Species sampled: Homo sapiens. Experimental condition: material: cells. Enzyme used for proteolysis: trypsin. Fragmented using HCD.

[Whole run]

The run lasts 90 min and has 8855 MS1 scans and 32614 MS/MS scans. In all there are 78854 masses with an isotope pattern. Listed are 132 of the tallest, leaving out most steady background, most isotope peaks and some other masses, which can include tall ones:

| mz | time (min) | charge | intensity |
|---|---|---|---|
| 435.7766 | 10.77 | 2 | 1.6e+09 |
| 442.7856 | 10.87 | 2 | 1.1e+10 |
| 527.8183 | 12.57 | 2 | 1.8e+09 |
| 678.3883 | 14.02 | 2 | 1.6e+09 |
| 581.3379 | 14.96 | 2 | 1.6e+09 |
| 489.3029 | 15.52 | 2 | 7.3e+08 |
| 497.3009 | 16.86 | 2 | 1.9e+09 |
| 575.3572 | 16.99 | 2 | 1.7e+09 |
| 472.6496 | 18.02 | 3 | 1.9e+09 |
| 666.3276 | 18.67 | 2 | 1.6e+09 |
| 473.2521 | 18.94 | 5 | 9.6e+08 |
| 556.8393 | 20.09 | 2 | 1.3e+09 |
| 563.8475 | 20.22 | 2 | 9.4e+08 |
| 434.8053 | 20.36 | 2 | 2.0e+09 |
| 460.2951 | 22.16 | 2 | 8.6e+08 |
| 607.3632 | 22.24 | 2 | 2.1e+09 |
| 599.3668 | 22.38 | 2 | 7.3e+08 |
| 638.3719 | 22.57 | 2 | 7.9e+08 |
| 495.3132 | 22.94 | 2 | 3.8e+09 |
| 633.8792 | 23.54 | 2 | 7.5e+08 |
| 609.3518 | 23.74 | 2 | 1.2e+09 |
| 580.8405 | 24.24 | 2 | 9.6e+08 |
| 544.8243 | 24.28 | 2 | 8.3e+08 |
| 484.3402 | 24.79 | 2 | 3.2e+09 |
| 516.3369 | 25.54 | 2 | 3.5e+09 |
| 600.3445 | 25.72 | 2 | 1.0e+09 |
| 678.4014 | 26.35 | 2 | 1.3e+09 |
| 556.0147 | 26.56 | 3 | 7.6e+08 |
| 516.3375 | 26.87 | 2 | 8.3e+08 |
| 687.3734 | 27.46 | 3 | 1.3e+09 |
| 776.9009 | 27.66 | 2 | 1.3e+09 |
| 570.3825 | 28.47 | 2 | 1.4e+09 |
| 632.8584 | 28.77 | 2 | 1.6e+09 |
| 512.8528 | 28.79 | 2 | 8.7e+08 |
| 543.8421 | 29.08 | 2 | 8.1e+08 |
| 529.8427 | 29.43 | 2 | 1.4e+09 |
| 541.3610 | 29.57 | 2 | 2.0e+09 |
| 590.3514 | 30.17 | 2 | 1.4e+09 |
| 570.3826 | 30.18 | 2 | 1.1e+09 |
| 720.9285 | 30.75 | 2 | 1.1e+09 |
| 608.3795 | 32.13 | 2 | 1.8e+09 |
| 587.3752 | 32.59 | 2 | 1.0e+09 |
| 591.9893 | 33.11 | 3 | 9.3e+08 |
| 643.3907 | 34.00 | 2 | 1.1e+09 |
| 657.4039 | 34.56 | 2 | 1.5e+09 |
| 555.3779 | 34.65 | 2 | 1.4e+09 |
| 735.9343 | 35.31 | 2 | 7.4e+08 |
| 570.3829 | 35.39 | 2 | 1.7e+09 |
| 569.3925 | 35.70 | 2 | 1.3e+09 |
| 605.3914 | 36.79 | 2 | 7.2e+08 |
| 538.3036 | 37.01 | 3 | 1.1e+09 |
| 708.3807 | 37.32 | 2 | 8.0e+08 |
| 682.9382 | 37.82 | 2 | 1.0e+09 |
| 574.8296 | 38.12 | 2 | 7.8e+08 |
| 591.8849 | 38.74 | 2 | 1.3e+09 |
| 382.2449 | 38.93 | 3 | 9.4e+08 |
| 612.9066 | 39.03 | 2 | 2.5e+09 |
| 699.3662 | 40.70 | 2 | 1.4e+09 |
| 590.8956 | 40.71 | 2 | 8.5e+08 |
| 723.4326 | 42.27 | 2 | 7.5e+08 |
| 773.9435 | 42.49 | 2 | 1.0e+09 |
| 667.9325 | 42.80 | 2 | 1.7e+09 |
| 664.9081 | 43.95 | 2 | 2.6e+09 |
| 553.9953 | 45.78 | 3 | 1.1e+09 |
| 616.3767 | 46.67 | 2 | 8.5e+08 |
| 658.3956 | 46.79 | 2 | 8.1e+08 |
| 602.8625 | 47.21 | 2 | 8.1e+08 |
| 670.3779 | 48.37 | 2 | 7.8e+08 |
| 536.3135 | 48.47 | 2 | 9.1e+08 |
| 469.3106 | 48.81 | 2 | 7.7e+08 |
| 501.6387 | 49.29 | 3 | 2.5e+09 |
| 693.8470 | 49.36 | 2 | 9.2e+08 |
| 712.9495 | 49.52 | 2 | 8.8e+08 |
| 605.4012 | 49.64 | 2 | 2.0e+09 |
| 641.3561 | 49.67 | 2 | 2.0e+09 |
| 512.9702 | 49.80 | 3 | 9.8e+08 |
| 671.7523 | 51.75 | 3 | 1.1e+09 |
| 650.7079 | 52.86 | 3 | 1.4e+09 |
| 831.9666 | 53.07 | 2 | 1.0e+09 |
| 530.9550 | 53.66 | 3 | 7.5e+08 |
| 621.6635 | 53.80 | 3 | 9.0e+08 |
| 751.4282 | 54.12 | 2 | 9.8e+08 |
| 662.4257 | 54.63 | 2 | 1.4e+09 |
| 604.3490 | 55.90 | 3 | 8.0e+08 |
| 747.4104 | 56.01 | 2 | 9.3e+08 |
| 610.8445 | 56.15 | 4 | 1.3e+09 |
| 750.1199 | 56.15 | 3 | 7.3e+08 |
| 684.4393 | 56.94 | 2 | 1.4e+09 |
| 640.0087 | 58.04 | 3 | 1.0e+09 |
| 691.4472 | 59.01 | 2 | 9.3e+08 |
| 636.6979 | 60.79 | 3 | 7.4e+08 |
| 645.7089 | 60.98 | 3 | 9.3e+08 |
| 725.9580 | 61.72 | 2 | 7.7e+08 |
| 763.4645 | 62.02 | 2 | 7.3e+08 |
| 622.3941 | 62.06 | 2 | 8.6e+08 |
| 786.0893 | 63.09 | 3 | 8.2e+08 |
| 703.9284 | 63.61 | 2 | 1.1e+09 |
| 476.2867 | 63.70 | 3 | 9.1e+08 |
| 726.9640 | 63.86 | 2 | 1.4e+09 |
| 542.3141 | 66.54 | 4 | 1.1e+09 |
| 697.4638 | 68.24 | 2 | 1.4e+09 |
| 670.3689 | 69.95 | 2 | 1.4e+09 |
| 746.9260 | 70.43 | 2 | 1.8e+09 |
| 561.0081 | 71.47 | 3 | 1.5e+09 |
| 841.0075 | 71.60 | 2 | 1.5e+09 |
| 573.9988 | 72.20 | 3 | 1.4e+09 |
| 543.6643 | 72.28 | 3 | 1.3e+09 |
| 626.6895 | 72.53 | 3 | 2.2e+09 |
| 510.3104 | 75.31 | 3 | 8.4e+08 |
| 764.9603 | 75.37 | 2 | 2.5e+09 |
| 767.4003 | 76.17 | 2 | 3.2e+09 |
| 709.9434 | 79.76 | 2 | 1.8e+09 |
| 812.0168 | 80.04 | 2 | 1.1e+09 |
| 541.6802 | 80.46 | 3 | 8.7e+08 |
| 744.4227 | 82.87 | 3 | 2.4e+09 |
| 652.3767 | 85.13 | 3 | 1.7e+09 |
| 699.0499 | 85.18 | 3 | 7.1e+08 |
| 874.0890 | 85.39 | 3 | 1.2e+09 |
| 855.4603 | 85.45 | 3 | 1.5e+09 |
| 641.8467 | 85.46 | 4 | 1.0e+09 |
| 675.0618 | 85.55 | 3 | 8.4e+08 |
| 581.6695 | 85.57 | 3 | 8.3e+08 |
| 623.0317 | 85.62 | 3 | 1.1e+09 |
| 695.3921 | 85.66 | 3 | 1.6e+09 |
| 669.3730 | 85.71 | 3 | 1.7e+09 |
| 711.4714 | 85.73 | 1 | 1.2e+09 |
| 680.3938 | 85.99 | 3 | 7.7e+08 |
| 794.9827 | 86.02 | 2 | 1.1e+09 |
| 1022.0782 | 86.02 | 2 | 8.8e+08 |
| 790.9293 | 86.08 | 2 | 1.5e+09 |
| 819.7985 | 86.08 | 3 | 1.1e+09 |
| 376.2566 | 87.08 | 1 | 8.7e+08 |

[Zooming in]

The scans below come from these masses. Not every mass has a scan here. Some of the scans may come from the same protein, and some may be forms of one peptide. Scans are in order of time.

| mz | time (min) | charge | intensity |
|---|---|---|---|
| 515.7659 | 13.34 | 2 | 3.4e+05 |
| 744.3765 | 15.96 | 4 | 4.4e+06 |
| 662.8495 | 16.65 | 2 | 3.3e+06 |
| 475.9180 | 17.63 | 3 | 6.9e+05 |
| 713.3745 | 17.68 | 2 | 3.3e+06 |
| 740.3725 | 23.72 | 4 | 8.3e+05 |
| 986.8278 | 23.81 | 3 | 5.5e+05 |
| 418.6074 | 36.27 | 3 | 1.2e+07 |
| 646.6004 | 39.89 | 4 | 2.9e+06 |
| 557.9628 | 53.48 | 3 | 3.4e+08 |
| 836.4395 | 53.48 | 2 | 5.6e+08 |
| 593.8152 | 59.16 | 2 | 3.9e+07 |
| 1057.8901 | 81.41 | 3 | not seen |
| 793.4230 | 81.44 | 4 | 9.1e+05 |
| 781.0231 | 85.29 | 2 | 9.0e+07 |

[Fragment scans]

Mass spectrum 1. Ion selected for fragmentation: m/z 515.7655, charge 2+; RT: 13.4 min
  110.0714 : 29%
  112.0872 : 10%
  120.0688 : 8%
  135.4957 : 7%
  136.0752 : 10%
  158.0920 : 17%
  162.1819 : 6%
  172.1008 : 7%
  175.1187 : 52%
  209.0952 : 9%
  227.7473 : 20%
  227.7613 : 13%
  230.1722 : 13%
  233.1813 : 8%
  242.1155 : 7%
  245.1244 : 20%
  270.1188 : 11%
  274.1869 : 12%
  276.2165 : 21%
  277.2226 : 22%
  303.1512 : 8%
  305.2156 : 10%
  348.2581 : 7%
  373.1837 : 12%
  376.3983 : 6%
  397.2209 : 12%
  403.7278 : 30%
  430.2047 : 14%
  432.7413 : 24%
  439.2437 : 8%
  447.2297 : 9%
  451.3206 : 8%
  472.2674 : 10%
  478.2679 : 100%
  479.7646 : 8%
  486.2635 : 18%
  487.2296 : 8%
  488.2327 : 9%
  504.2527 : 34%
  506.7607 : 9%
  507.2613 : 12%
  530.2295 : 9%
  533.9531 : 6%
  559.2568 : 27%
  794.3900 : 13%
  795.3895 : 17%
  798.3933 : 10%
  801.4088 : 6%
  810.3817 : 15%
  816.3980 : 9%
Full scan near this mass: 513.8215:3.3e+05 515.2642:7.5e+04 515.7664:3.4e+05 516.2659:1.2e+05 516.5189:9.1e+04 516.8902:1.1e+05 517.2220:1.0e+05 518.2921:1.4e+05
Marked peaks: none
Hits: unassigned

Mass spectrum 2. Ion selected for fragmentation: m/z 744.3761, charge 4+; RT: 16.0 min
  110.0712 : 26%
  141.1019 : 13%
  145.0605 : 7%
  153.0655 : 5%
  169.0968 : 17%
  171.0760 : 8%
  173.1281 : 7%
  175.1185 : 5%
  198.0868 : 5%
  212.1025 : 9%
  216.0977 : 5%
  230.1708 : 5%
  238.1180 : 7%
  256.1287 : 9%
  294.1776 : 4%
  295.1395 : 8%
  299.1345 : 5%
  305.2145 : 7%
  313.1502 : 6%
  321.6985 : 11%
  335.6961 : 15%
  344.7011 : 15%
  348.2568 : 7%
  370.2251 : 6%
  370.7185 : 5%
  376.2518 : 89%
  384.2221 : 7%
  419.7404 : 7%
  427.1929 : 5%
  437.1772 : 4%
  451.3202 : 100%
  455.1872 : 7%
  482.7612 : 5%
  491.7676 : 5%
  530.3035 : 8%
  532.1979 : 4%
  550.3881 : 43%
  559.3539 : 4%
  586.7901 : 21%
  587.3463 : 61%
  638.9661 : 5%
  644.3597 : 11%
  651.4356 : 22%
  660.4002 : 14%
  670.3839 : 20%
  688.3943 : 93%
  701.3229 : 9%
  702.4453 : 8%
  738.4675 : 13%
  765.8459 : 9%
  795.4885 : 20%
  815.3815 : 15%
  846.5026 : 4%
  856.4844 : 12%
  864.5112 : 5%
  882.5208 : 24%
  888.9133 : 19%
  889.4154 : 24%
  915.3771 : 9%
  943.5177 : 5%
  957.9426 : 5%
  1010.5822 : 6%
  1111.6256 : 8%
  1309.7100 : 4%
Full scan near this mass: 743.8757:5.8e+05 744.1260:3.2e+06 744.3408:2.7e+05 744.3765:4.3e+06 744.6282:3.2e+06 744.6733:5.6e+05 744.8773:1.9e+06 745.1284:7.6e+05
Marked peaks: y1 = 451.3202 | y2 = 550.3881 | y3 = 651.4356 | y4 = 738.4675 | y5 = 795.4885 | y6 = 882.5208 | y7 = 1010.5822 | y8 = 1111.6256 | b1 = 376.2518 | b3 = 587.3463 | b4 = 688.3943 | b6 = 856.4844 | b7 = 943.5177 | y6-H2O = 864.5112 | b4-H2O = 670.3839 | a1 = 348.2568 | a3 = 559.3539 | a4 = 660.4002 | int. PA-CO = 141.1019 | int. SG = 145.0605 | int. PA = 169.0968 | int. NT-H2O = 198.0868 | int. PN = 212.1025 | int. NT = 216.0977 | int. PAS-H2O = 238.1180 | int. PAS = 256.1287 | int. PNT-H2O = 295.1395 | int. PNT = 313.1502 | cleaved tag = 305.2145
Hits:
1. [TMTpro]-APNTPASGANGDGSM[Oxidation]SQTQSGSTVK[TMTpro] (0.90)

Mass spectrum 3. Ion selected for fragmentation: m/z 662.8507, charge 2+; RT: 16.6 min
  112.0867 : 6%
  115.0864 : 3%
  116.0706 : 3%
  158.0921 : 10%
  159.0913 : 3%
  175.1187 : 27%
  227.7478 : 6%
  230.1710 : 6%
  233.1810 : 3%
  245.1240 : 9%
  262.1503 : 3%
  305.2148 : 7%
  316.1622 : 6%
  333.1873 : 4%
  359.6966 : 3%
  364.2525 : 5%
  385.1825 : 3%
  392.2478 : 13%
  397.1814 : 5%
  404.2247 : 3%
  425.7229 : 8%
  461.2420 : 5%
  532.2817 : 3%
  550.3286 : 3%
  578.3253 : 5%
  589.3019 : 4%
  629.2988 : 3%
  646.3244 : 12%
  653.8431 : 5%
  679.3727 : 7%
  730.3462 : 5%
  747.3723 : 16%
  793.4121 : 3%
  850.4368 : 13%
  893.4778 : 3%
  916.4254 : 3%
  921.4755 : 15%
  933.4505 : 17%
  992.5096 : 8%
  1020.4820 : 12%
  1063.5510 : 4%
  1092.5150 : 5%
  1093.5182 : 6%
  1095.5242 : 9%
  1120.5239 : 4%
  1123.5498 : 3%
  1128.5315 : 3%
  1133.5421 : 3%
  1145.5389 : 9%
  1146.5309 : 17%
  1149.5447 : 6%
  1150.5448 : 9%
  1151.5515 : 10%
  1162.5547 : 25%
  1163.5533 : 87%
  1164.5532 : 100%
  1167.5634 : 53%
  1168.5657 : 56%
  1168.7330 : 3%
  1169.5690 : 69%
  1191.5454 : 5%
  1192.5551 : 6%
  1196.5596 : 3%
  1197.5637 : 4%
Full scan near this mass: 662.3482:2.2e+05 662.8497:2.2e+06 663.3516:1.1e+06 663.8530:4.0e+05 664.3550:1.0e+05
Marked peaks: y1 = 175.1187 | y2 = 262.1503 | y3 = 333.1873 | y4 = 404.2247 | y6 = 532.2817 | y7 = 589.3019 | y8 = 646.3244 | y9 = 747.3723 | y10 = 933.4505 | b1 = 392.2478 | b2 = 578.3253 | b3 = 679.3727 | b5 = 793.4121 | b6 = 850.4368 | b7 = 921.4755 | b8 = 992.5096 | b9 = 1063.5510 | y1-NH3 = 158.0921 | y2-NH3 = 245.1240 | y3-NH3 = 316.1622 | y8-NH3 = 629.2988 | y9-NH3 = 730.3462 | y10-NH3 = 916.4254 | a1 = 364.2525 | a2 = 550.3286 | a7 = 893.4778 | p-H2O 2+ = 653.8431 | Imm-R-NH3 = 112.0867 | Imm-W = 159.0913 | cleaved tag = 305.2148
Hits:
1. [TMTpro]-SWTGGGAAASR (0.99)

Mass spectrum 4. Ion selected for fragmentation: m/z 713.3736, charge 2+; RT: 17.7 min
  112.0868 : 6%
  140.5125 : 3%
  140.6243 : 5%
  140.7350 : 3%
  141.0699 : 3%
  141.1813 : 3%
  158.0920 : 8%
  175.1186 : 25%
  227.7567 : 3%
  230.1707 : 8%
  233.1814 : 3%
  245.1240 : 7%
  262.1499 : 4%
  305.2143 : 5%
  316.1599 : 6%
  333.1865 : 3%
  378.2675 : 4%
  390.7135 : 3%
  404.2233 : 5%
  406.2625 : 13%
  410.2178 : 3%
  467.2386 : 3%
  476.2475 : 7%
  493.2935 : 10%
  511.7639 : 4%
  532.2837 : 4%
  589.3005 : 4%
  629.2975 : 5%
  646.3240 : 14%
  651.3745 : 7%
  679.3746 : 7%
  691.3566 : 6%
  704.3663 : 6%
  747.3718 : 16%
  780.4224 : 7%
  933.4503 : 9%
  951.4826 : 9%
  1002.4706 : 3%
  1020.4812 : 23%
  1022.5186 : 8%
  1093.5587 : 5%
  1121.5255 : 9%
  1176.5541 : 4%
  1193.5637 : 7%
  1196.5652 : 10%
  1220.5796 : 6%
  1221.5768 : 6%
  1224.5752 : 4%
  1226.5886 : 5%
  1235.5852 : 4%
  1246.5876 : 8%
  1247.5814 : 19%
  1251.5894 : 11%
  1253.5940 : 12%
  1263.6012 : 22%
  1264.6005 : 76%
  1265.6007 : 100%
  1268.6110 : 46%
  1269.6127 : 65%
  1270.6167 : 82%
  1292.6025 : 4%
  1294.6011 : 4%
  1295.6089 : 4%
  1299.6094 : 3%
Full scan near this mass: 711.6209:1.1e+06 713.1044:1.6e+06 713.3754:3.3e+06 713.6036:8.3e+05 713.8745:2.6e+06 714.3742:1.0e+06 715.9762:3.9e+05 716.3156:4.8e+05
Compared with scan 3, the neutral mass is about 101.05 Da heavier. The peaks in common include scan 3's y2, y3, y4, y6, y7, y8, y9 and y10. Moved by the same mass: that scan's b1 to 493.2935 (b2 here), b2 to 679.3746 (b3 here), b3 to 780.4224 (b4 here), b6 to 951.4826 (b7 here), b7 to 1022.5186 (b8 here).
Marked peaks: y1 = 175.1186 | y2 = 262.1499 | y3 = 333.1865 | y4 = 404.2233 | y6 = 532.2837 | y7 = 589.3005 | y8 = 646.3240 | y9 = 747.3718 | y10 = 933.4503 | y11 = 1020.4812 | b1 = 406.2625 | b2 = 493.2935 | b3 = 679.3746 | b4 = 780.4224 | b7 = 951.4826 | b8 = 1022.5186 | b9 = 1093.5587 | y1-NH3 = 158.0920 | y2-NH3 = 245.1240 | y3-NH3 = 316.1599 | y8-NH3 = 629.2975 | y11-H2O = 1002.4706 | a1 = 378.2675 | a3 = 651.3745 | p-H2O 2+ = 704.3663 | Imm-R-NH3 = 112.0868 | cleaved tag = 305.2143
Hits:
1. [TMTpro]-TSWTGGGAAASR (0.99)

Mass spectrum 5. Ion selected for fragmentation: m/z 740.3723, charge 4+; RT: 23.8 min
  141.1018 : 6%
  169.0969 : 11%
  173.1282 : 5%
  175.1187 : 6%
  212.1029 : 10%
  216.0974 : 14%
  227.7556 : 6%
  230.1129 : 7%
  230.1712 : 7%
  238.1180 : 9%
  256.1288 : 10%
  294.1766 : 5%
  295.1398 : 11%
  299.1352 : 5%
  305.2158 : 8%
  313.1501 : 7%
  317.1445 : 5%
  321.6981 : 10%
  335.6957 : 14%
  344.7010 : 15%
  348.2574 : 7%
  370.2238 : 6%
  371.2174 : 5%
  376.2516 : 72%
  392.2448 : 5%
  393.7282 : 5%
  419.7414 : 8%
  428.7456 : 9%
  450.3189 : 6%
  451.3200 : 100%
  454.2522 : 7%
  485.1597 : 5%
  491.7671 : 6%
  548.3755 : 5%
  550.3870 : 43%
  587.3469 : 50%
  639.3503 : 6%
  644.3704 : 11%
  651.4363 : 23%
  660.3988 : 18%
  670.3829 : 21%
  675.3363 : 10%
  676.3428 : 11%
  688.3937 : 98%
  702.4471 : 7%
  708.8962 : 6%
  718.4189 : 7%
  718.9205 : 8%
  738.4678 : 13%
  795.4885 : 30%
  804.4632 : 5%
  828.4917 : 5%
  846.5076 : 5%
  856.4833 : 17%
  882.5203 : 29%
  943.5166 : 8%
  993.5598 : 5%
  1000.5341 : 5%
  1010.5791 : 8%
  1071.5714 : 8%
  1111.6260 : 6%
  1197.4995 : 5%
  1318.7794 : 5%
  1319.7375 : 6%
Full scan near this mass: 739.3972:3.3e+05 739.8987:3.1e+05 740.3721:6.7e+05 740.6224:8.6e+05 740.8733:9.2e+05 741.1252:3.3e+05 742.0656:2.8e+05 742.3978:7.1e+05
Compared with scan 2, this peptide measures about 16.02 Da lighter. The peaks in common include that scan's y1, y2, y3, y4, y5, y6, y7 and y8.
Marked peaks: y1 = 451.3200 | y2 = 550.3870 | y3 = 651.4363 | y4 = 738.4678 | y5 = 795.4885 | y6 = 882.5203 | y7 = 1010.5791 | y8 = 1111.6260 | b1 = 376.2516 | b3 = 587.3469 | b4 = 688.3937 | b6 = 856.4833 | b7 = 943.5166 | b8 = 1000.5341 | b9 = 1071.5714 | y7-NH3 = 993.5598 | b4-H2O = 670.3829 | a1 = 348.2574 | a4 = 660.3988 | a6 = 828.4917 | int. PA-CO = 141.1018 | int. PA = 169.0969 | int. PN = 212.1029 | int. NT = 216.0974 | int. QT = 230.1129 | int. PAS-H2O = 238.1180 | int. PAS = 256.1288 | int. PNT-H2O = 295.1398 | int. SQT-H2O = 299.1352 | int. PNT = 313.1501 | int. SQT = 317.1445 | cleaved tag = 305.2158
Hits:
1. [TMTpro]-APNTPASGANGDGSMSQTQSGSTVK[TMTpro] (0.99)

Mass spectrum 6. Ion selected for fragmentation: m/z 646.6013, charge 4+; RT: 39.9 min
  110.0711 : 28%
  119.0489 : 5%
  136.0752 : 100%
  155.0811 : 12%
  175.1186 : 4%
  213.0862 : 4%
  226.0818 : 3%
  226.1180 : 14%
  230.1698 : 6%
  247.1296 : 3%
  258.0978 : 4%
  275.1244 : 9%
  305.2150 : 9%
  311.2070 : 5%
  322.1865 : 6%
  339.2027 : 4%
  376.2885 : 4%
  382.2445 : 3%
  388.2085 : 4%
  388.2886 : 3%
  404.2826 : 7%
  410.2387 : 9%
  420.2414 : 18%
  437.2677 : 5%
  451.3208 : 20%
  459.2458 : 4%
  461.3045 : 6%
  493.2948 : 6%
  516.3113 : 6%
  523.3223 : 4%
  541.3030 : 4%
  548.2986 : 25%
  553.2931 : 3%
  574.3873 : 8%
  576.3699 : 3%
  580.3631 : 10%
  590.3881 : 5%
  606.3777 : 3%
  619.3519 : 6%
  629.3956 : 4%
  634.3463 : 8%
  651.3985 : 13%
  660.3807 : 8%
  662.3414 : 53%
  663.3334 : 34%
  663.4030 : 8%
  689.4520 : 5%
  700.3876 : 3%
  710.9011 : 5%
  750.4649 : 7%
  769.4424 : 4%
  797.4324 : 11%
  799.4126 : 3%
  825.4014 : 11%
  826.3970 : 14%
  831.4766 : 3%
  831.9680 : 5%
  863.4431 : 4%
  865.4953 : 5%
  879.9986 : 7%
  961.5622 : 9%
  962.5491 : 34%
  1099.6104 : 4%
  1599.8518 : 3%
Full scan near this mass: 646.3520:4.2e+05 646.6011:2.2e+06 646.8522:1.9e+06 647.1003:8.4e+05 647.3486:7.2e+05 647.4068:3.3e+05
Marked peaks: y1 = 451.3208 | y2 = 580.3631 | y3 = 651.3985 | y4 = 750.4649 | y5 = 865.4953 | y6 = 962.5491 | y7 = 1099.6104 | y10 2+ = 710.9011 | y13 2+ = 831.4766 | y14 2+ = 879.9986 | b1 = 420.2414 | b2 = 548.2986 | b3 = 662.3414 | b4 = 825.4014 | y7-H2O 2+ = 541.3030 | a3 = 634.3463 | int. PG = 155.0811 | int. PN[Deamidated] = 213.0862 | int. PGA = 226.1180 | int. HH-CO = 247.1296 | int. HH = 275.1244 | int. AIH = 322.1865 | int. PGAI = 339.2027 | int. IHH = 388.2085 | int. PGAIA = 410.2387 | int. AIHH = 459.2458 | int. PGAIAI = 523.3223 | Imm-H = 110.0711 | Imm-Y = 136.0752 | cleaved tag = 305.2150
Hits:
1. [TMTpro]-DQNYPGAIAIHHPN[Deamidated]VAEK[TMTpro] (0.99)

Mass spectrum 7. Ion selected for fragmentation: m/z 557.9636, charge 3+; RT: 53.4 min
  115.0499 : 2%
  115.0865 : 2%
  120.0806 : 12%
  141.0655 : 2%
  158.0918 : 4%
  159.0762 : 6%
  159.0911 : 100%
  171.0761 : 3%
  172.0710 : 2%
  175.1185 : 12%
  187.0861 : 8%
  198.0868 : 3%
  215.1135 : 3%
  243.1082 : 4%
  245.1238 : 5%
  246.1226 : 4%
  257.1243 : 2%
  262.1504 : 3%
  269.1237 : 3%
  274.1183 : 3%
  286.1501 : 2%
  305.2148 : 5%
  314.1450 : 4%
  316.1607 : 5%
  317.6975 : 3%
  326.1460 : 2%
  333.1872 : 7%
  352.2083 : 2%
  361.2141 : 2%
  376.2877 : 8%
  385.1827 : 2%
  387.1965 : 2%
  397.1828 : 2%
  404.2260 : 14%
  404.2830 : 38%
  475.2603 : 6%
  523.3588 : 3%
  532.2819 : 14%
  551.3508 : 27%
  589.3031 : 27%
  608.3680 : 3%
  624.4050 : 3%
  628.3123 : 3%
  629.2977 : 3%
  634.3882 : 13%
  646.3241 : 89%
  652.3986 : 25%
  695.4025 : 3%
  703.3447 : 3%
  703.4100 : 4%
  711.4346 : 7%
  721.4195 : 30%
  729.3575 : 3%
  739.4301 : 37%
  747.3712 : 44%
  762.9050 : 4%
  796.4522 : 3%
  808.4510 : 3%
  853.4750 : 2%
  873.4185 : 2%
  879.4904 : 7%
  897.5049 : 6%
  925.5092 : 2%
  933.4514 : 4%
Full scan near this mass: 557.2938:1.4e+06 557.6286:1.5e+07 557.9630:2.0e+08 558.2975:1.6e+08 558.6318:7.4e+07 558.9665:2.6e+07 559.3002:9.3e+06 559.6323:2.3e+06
Compared with scan 4, the neutral mass is about 246.14 Da heavier. Shared peaks include scan 4's y2, y3, y4, y6, y7, y8, y9 and y10. Moved by the same mass: scan 4's b1 to 652.3986 (b3 here), b2 to 739.4301 (b4 here), b3 to 925.5092 (b5 here).
Marked peaks: y1 = 175.1185 | y2 = 262.1504 | y3 = 333.1872 | y4 = 404.2260 | y5 = 475.2603 | y6 = 532.2819 | y7 = 589.3031 | y8 = 646.3241 | y9 = 747.3712 | y10 = 933.4514 | b1 = 404.2830 | b2 = 551.3508 | b3 = 652.3986 | b4 = 739.4301 | b5 = 925.5092 | y1-NH3 = 158.0918 | y2-NH3 = 245.1238 | y3-NH3 = 316.1607 | y4-NH3 = 387.1965 | y7-H2O 2+ = 286.1501 | y8-H2O = 628.3123 | y8-NH3 = 629.2977 | y9-H2O = 729.3575 | b3-H2O = 634.3882 | b4-H2O = 721.4195 | a1 = 376.2877 | a2 = 523.3588 | a3 = 624.4050 | a4 = 711.4346 | int. GG = 115.0499 | int. TG-H2O = 141.0655 | int. TG = 159.0762 | int. GGG = 172.0710 | int. GGGA = 243.1082 | int. SW-CO = 246.1226 | int. GGAA = 257.1243 | int. SW = 274.1183 | Imm-F = 120.0806 | Imm-W = 159.0911 | cleaved tag = 305.2148
Hits:
1. [TMTpro]-VFTSWTGGGAAASR (0.99)

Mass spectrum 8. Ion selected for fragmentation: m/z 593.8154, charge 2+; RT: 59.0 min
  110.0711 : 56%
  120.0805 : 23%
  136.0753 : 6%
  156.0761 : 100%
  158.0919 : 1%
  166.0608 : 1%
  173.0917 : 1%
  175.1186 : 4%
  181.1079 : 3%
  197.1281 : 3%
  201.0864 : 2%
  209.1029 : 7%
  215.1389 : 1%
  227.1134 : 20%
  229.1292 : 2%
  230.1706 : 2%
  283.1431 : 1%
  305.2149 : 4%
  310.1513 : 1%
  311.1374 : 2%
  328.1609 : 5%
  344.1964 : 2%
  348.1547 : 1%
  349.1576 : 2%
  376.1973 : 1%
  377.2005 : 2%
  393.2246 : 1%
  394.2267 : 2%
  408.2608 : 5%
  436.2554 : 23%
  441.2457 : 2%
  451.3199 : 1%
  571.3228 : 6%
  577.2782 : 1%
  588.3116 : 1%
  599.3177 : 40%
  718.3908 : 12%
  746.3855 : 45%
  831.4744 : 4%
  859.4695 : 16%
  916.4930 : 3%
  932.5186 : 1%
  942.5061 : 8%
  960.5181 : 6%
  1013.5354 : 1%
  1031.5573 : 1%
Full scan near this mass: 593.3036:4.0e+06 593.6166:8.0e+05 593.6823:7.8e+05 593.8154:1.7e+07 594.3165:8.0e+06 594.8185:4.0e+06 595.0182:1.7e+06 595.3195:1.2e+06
Marked peaks: y1 = 156.0761 | y2 = 227.1134 | y3 = 328.1609 | y4 = 441.2457 | y5 = 588.3116 | b1 = 436.2554 | b2 = 599.3177 | b3 = 746.3855 | b4 = 859.4695 | b5 = 960.5181 | b6 = 1031.5573 | y2-H2O = 209.1029 | y3-H2O = 310.1513 | b5-H2O = 942.5061 | b6-H2O = 1013.5354 | a1 = 408.2608 | a2 = 571.3228 | a3 = 718.3908 | a4 = 831.4744 | a5 = 932.5186 | int. TA = 173.0917 | int. LT-H2O = 197.1281 | int. LT = 215.1389 | int. YF-CO = 283.1431 | int. YF = 311.1374 | Imm-H = 110.0711 | Imm-F = 120.0805 | Imm-Y = 136.0753 | cleaved tag = 305.2149
Hits:
1. [TMTpro]-MYFLTAH (0.99)

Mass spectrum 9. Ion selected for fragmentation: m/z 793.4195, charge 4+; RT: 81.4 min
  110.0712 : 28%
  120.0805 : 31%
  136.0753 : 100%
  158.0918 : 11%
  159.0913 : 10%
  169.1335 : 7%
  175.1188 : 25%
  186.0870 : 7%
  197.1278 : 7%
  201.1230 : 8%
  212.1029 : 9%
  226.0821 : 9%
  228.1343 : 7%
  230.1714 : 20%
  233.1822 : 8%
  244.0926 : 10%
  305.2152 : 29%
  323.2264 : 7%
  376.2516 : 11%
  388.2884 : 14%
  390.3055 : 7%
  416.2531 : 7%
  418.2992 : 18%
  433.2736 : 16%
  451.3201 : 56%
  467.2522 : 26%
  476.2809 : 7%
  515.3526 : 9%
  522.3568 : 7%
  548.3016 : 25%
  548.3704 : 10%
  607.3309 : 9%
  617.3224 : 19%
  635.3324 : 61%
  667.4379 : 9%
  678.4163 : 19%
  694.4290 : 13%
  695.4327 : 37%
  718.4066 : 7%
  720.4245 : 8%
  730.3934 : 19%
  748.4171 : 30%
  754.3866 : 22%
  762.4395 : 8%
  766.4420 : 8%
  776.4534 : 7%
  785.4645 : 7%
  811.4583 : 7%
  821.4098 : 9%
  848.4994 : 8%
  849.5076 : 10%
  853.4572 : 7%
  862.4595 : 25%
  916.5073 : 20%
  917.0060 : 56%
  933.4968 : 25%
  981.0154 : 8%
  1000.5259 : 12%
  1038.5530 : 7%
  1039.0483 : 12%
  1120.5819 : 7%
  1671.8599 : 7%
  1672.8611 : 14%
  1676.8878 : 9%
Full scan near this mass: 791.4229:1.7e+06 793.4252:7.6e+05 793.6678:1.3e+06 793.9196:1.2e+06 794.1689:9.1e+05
Marked peaks: y1 = 175.1188 | y4 = 476.2809 | y5 = 607.3309 | y6 = 754.3866 | y7 = 853.4572 | y8 = 1000.5259 | y13 2+ = 916.5073 | b1 = 433.2736 | b2 = 548.3016 | b3 = 635.3324 | b4 = 748.4171 | b5 = 862.4595 | b6 = 933.4968 | y1-NH3 = 158.0918 | b3-H2O = 617.3224 | a4 = 720.4245 | int. NA = 186.0870 | int. SI = 201.1230 | int. PN = 212.1029 | int. NE-H2O = 226.0821 | int. IN = 228.1343 | int. NE = 244.0926 | Imm-F = 120.0805 | Imm-Y = 136.0753 | cleaved tag = 305.2152
Hits:
1. [TMTpro]-QDSINAYNEPNSTK[TMTpro]FVFMLSTR (0.99)

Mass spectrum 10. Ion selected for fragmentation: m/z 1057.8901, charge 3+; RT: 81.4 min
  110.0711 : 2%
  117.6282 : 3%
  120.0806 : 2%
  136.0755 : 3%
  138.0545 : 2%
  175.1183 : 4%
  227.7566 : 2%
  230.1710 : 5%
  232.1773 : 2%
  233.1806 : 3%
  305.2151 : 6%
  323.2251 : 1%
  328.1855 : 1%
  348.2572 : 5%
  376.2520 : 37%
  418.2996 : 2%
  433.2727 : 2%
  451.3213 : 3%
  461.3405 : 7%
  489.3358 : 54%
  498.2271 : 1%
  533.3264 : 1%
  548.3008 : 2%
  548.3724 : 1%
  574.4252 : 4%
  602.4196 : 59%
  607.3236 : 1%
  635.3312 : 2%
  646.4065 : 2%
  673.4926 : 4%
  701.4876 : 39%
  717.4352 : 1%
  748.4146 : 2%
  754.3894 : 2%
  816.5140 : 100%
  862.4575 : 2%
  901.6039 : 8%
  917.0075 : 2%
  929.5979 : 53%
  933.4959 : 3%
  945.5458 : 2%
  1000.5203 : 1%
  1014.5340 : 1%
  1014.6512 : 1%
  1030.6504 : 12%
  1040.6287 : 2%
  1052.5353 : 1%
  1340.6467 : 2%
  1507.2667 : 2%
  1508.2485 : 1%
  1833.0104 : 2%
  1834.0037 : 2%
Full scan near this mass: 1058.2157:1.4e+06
Marked peaks: y1 = 175.1183 | y5 = 607.3236 | y6 = 754.3894 | y8 = 1000.5203 | b1 = 433.2727 | b2 = 548.3008 | b3 = 635.3312 | b4 = 748.4146 | b5 = 862.4575 | b6 = 933.4959 | Imm-F = 120.0806 | Imm-Y = 136.0755 | cleaved tag = 305.2151
Hits:
1. [TMTpro]-QDSINAYNEPNSTK[TMTpro]FVFMLSTR selected as M+1 (0.70)
2. [TMTpro]-QDSINAYNEPN[Deamidated]STK[TMTpro]FVFMLSTR (0.15)
A deamidated peptide is hard to tell from a heavier isotope of the unmodified one.

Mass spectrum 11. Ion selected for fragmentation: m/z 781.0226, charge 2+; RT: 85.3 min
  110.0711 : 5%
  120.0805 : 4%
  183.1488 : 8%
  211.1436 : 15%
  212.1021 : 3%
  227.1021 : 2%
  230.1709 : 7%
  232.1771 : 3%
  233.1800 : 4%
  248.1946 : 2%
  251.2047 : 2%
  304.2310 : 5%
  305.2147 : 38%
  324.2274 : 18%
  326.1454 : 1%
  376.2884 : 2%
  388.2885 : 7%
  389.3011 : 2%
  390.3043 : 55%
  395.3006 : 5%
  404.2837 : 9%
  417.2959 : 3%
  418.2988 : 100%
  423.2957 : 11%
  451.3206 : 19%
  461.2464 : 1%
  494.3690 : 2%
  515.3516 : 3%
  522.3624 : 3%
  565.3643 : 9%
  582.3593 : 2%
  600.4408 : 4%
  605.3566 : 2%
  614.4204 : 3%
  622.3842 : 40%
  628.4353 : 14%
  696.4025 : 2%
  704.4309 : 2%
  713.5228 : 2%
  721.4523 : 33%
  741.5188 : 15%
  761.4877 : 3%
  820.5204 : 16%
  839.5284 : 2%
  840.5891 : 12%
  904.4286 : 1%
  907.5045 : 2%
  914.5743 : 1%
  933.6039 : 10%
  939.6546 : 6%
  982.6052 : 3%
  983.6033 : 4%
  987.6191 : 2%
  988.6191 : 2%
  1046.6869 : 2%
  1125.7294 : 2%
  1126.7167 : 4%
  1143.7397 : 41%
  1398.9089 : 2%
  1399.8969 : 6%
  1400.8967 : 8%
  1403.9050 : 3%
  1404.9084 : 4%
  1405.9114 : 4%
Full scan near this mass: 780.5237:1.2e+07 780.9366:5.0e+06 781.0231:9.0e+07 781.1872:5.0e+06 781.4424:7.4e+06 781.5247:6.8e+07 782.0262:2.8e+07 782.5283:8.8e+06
Marked peaks: y1 = 451.3206 | y2 = 565.3643 | y3 = 622.3842 | y4 = 721.4523 | y5 = 820.5204 | y6 = 933.6039 | y7 = 1046.6869 | y8 = 1143.7397 | b1 = 418.2988 | b2 = 515.3516 | b3 = 628.4353 | b4 = 741.5188 | b5 = 840.5891 | b6 = 939.6546 | y3-NH3 = 605.3566 | y4-NH3 = 704.4309 | y8-NH3 = 1126.7167 | a1 = 390.3043 | a3 = 600.4408 | a4 = 713.5228 | int. PL-CO = 183.1488 | int. PL = 211.1436 | int. PLL = 324.2274 | int. PLLV = 423.2957 | int. PLLVV = 522.3624 | cleaved tag = 305.2147
Hits:
1. [TMTpro]-IPLLVVGNK[TMTpro] (0.99)

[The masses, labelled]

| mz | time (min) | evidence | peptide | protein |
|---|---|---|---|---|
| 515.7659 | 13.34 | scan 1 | no label | - |
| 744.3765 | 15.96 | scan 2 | [TMTpro]-APNTPASGANGDGSM[Oxidation]SQTQSGSTVK[TMTpro] | Protease 1 (P15636) of Achromobacter lyticus, a contaminant |
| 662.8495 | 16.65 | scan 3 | [TMTpro]-SWTGGGAAASR | Protease 1 (P15636) of Achromobacter lyticus, a contaminant |
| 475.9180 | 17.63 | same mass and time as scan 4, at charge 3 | [TMTpro]-TSWTGGGAAASR | Protease 1 (P15636) of Achromobacter lyticus, a contaminant |
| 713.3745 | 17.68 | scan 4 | [TMTpro]-TSWTGGGAAASR | Protease 1 (P15636) of Achromobacter lyticus, a contaminant |
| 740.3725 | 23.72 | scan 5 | [TMTpro]-APNTPASGANGDGSMSQTQSGSTVK[TMTpro] | Protease 1 (P15636) of Achromobacter lyticus, a contaminant |
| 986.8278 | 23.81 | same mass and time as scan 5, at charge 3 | [TMTpro]-APNTPASGANGDGSMSQTQSGSTVK[TMTpro] | Protease 1 (P15636) of Achromobacter lyticus, a contaminant |
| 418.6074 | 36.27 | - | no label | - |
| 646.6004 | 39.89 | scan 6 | [TMTpro]-DQNYPGAIAIHHPN[Deamidated]VAEK[TMTpro] | Protease 1 (P15636) of Achromobacter lyticus, a contaminant |
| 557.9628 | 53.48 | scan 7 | [TMTpro]-VFTSWTGGGAAASR | Protease 1 (P15636) of Achromobacter lyticus, a contaminant |
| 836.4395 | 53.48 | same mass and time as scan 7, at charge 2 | [TMTpro]-VFTSWTGGGAAASR | Protease 1 (P15636) of Achromobacter lyticus, a contaminant |
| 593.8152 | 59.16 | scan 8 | [TMTpro]-MYFLTAH | Protease 1 (P15636) of Achromobacter lyticus, a contaminant |
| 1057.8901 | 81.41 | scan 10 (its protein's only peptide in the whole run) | [TMTpro]-QDSINAYNEPNSTK[TMTpro]FVFMLSTR selected as M+1 (uncertain) | SMARCA5 (rests on one peptide) |
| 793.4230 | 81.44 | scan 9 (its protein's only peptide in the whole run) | [TMTpro]-QDSINAYNEPNSTK[TMTpro]FVFMLSTR | SMARCA5 (rests on one peptide) |
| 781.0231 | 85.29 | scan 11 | [TMTpro]-IPLLVVGNK[TMTpro] | RALB |

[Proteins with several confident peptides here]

- Scans 2, 3, 4, 5, 6, 7 and 8: 6 peptides of Protease 1 (P15636, Achromobacter lyticus), a common contaminant. These scans cover residues 255-261, 287-311, 343-360 and 435-448 of its 653 residues.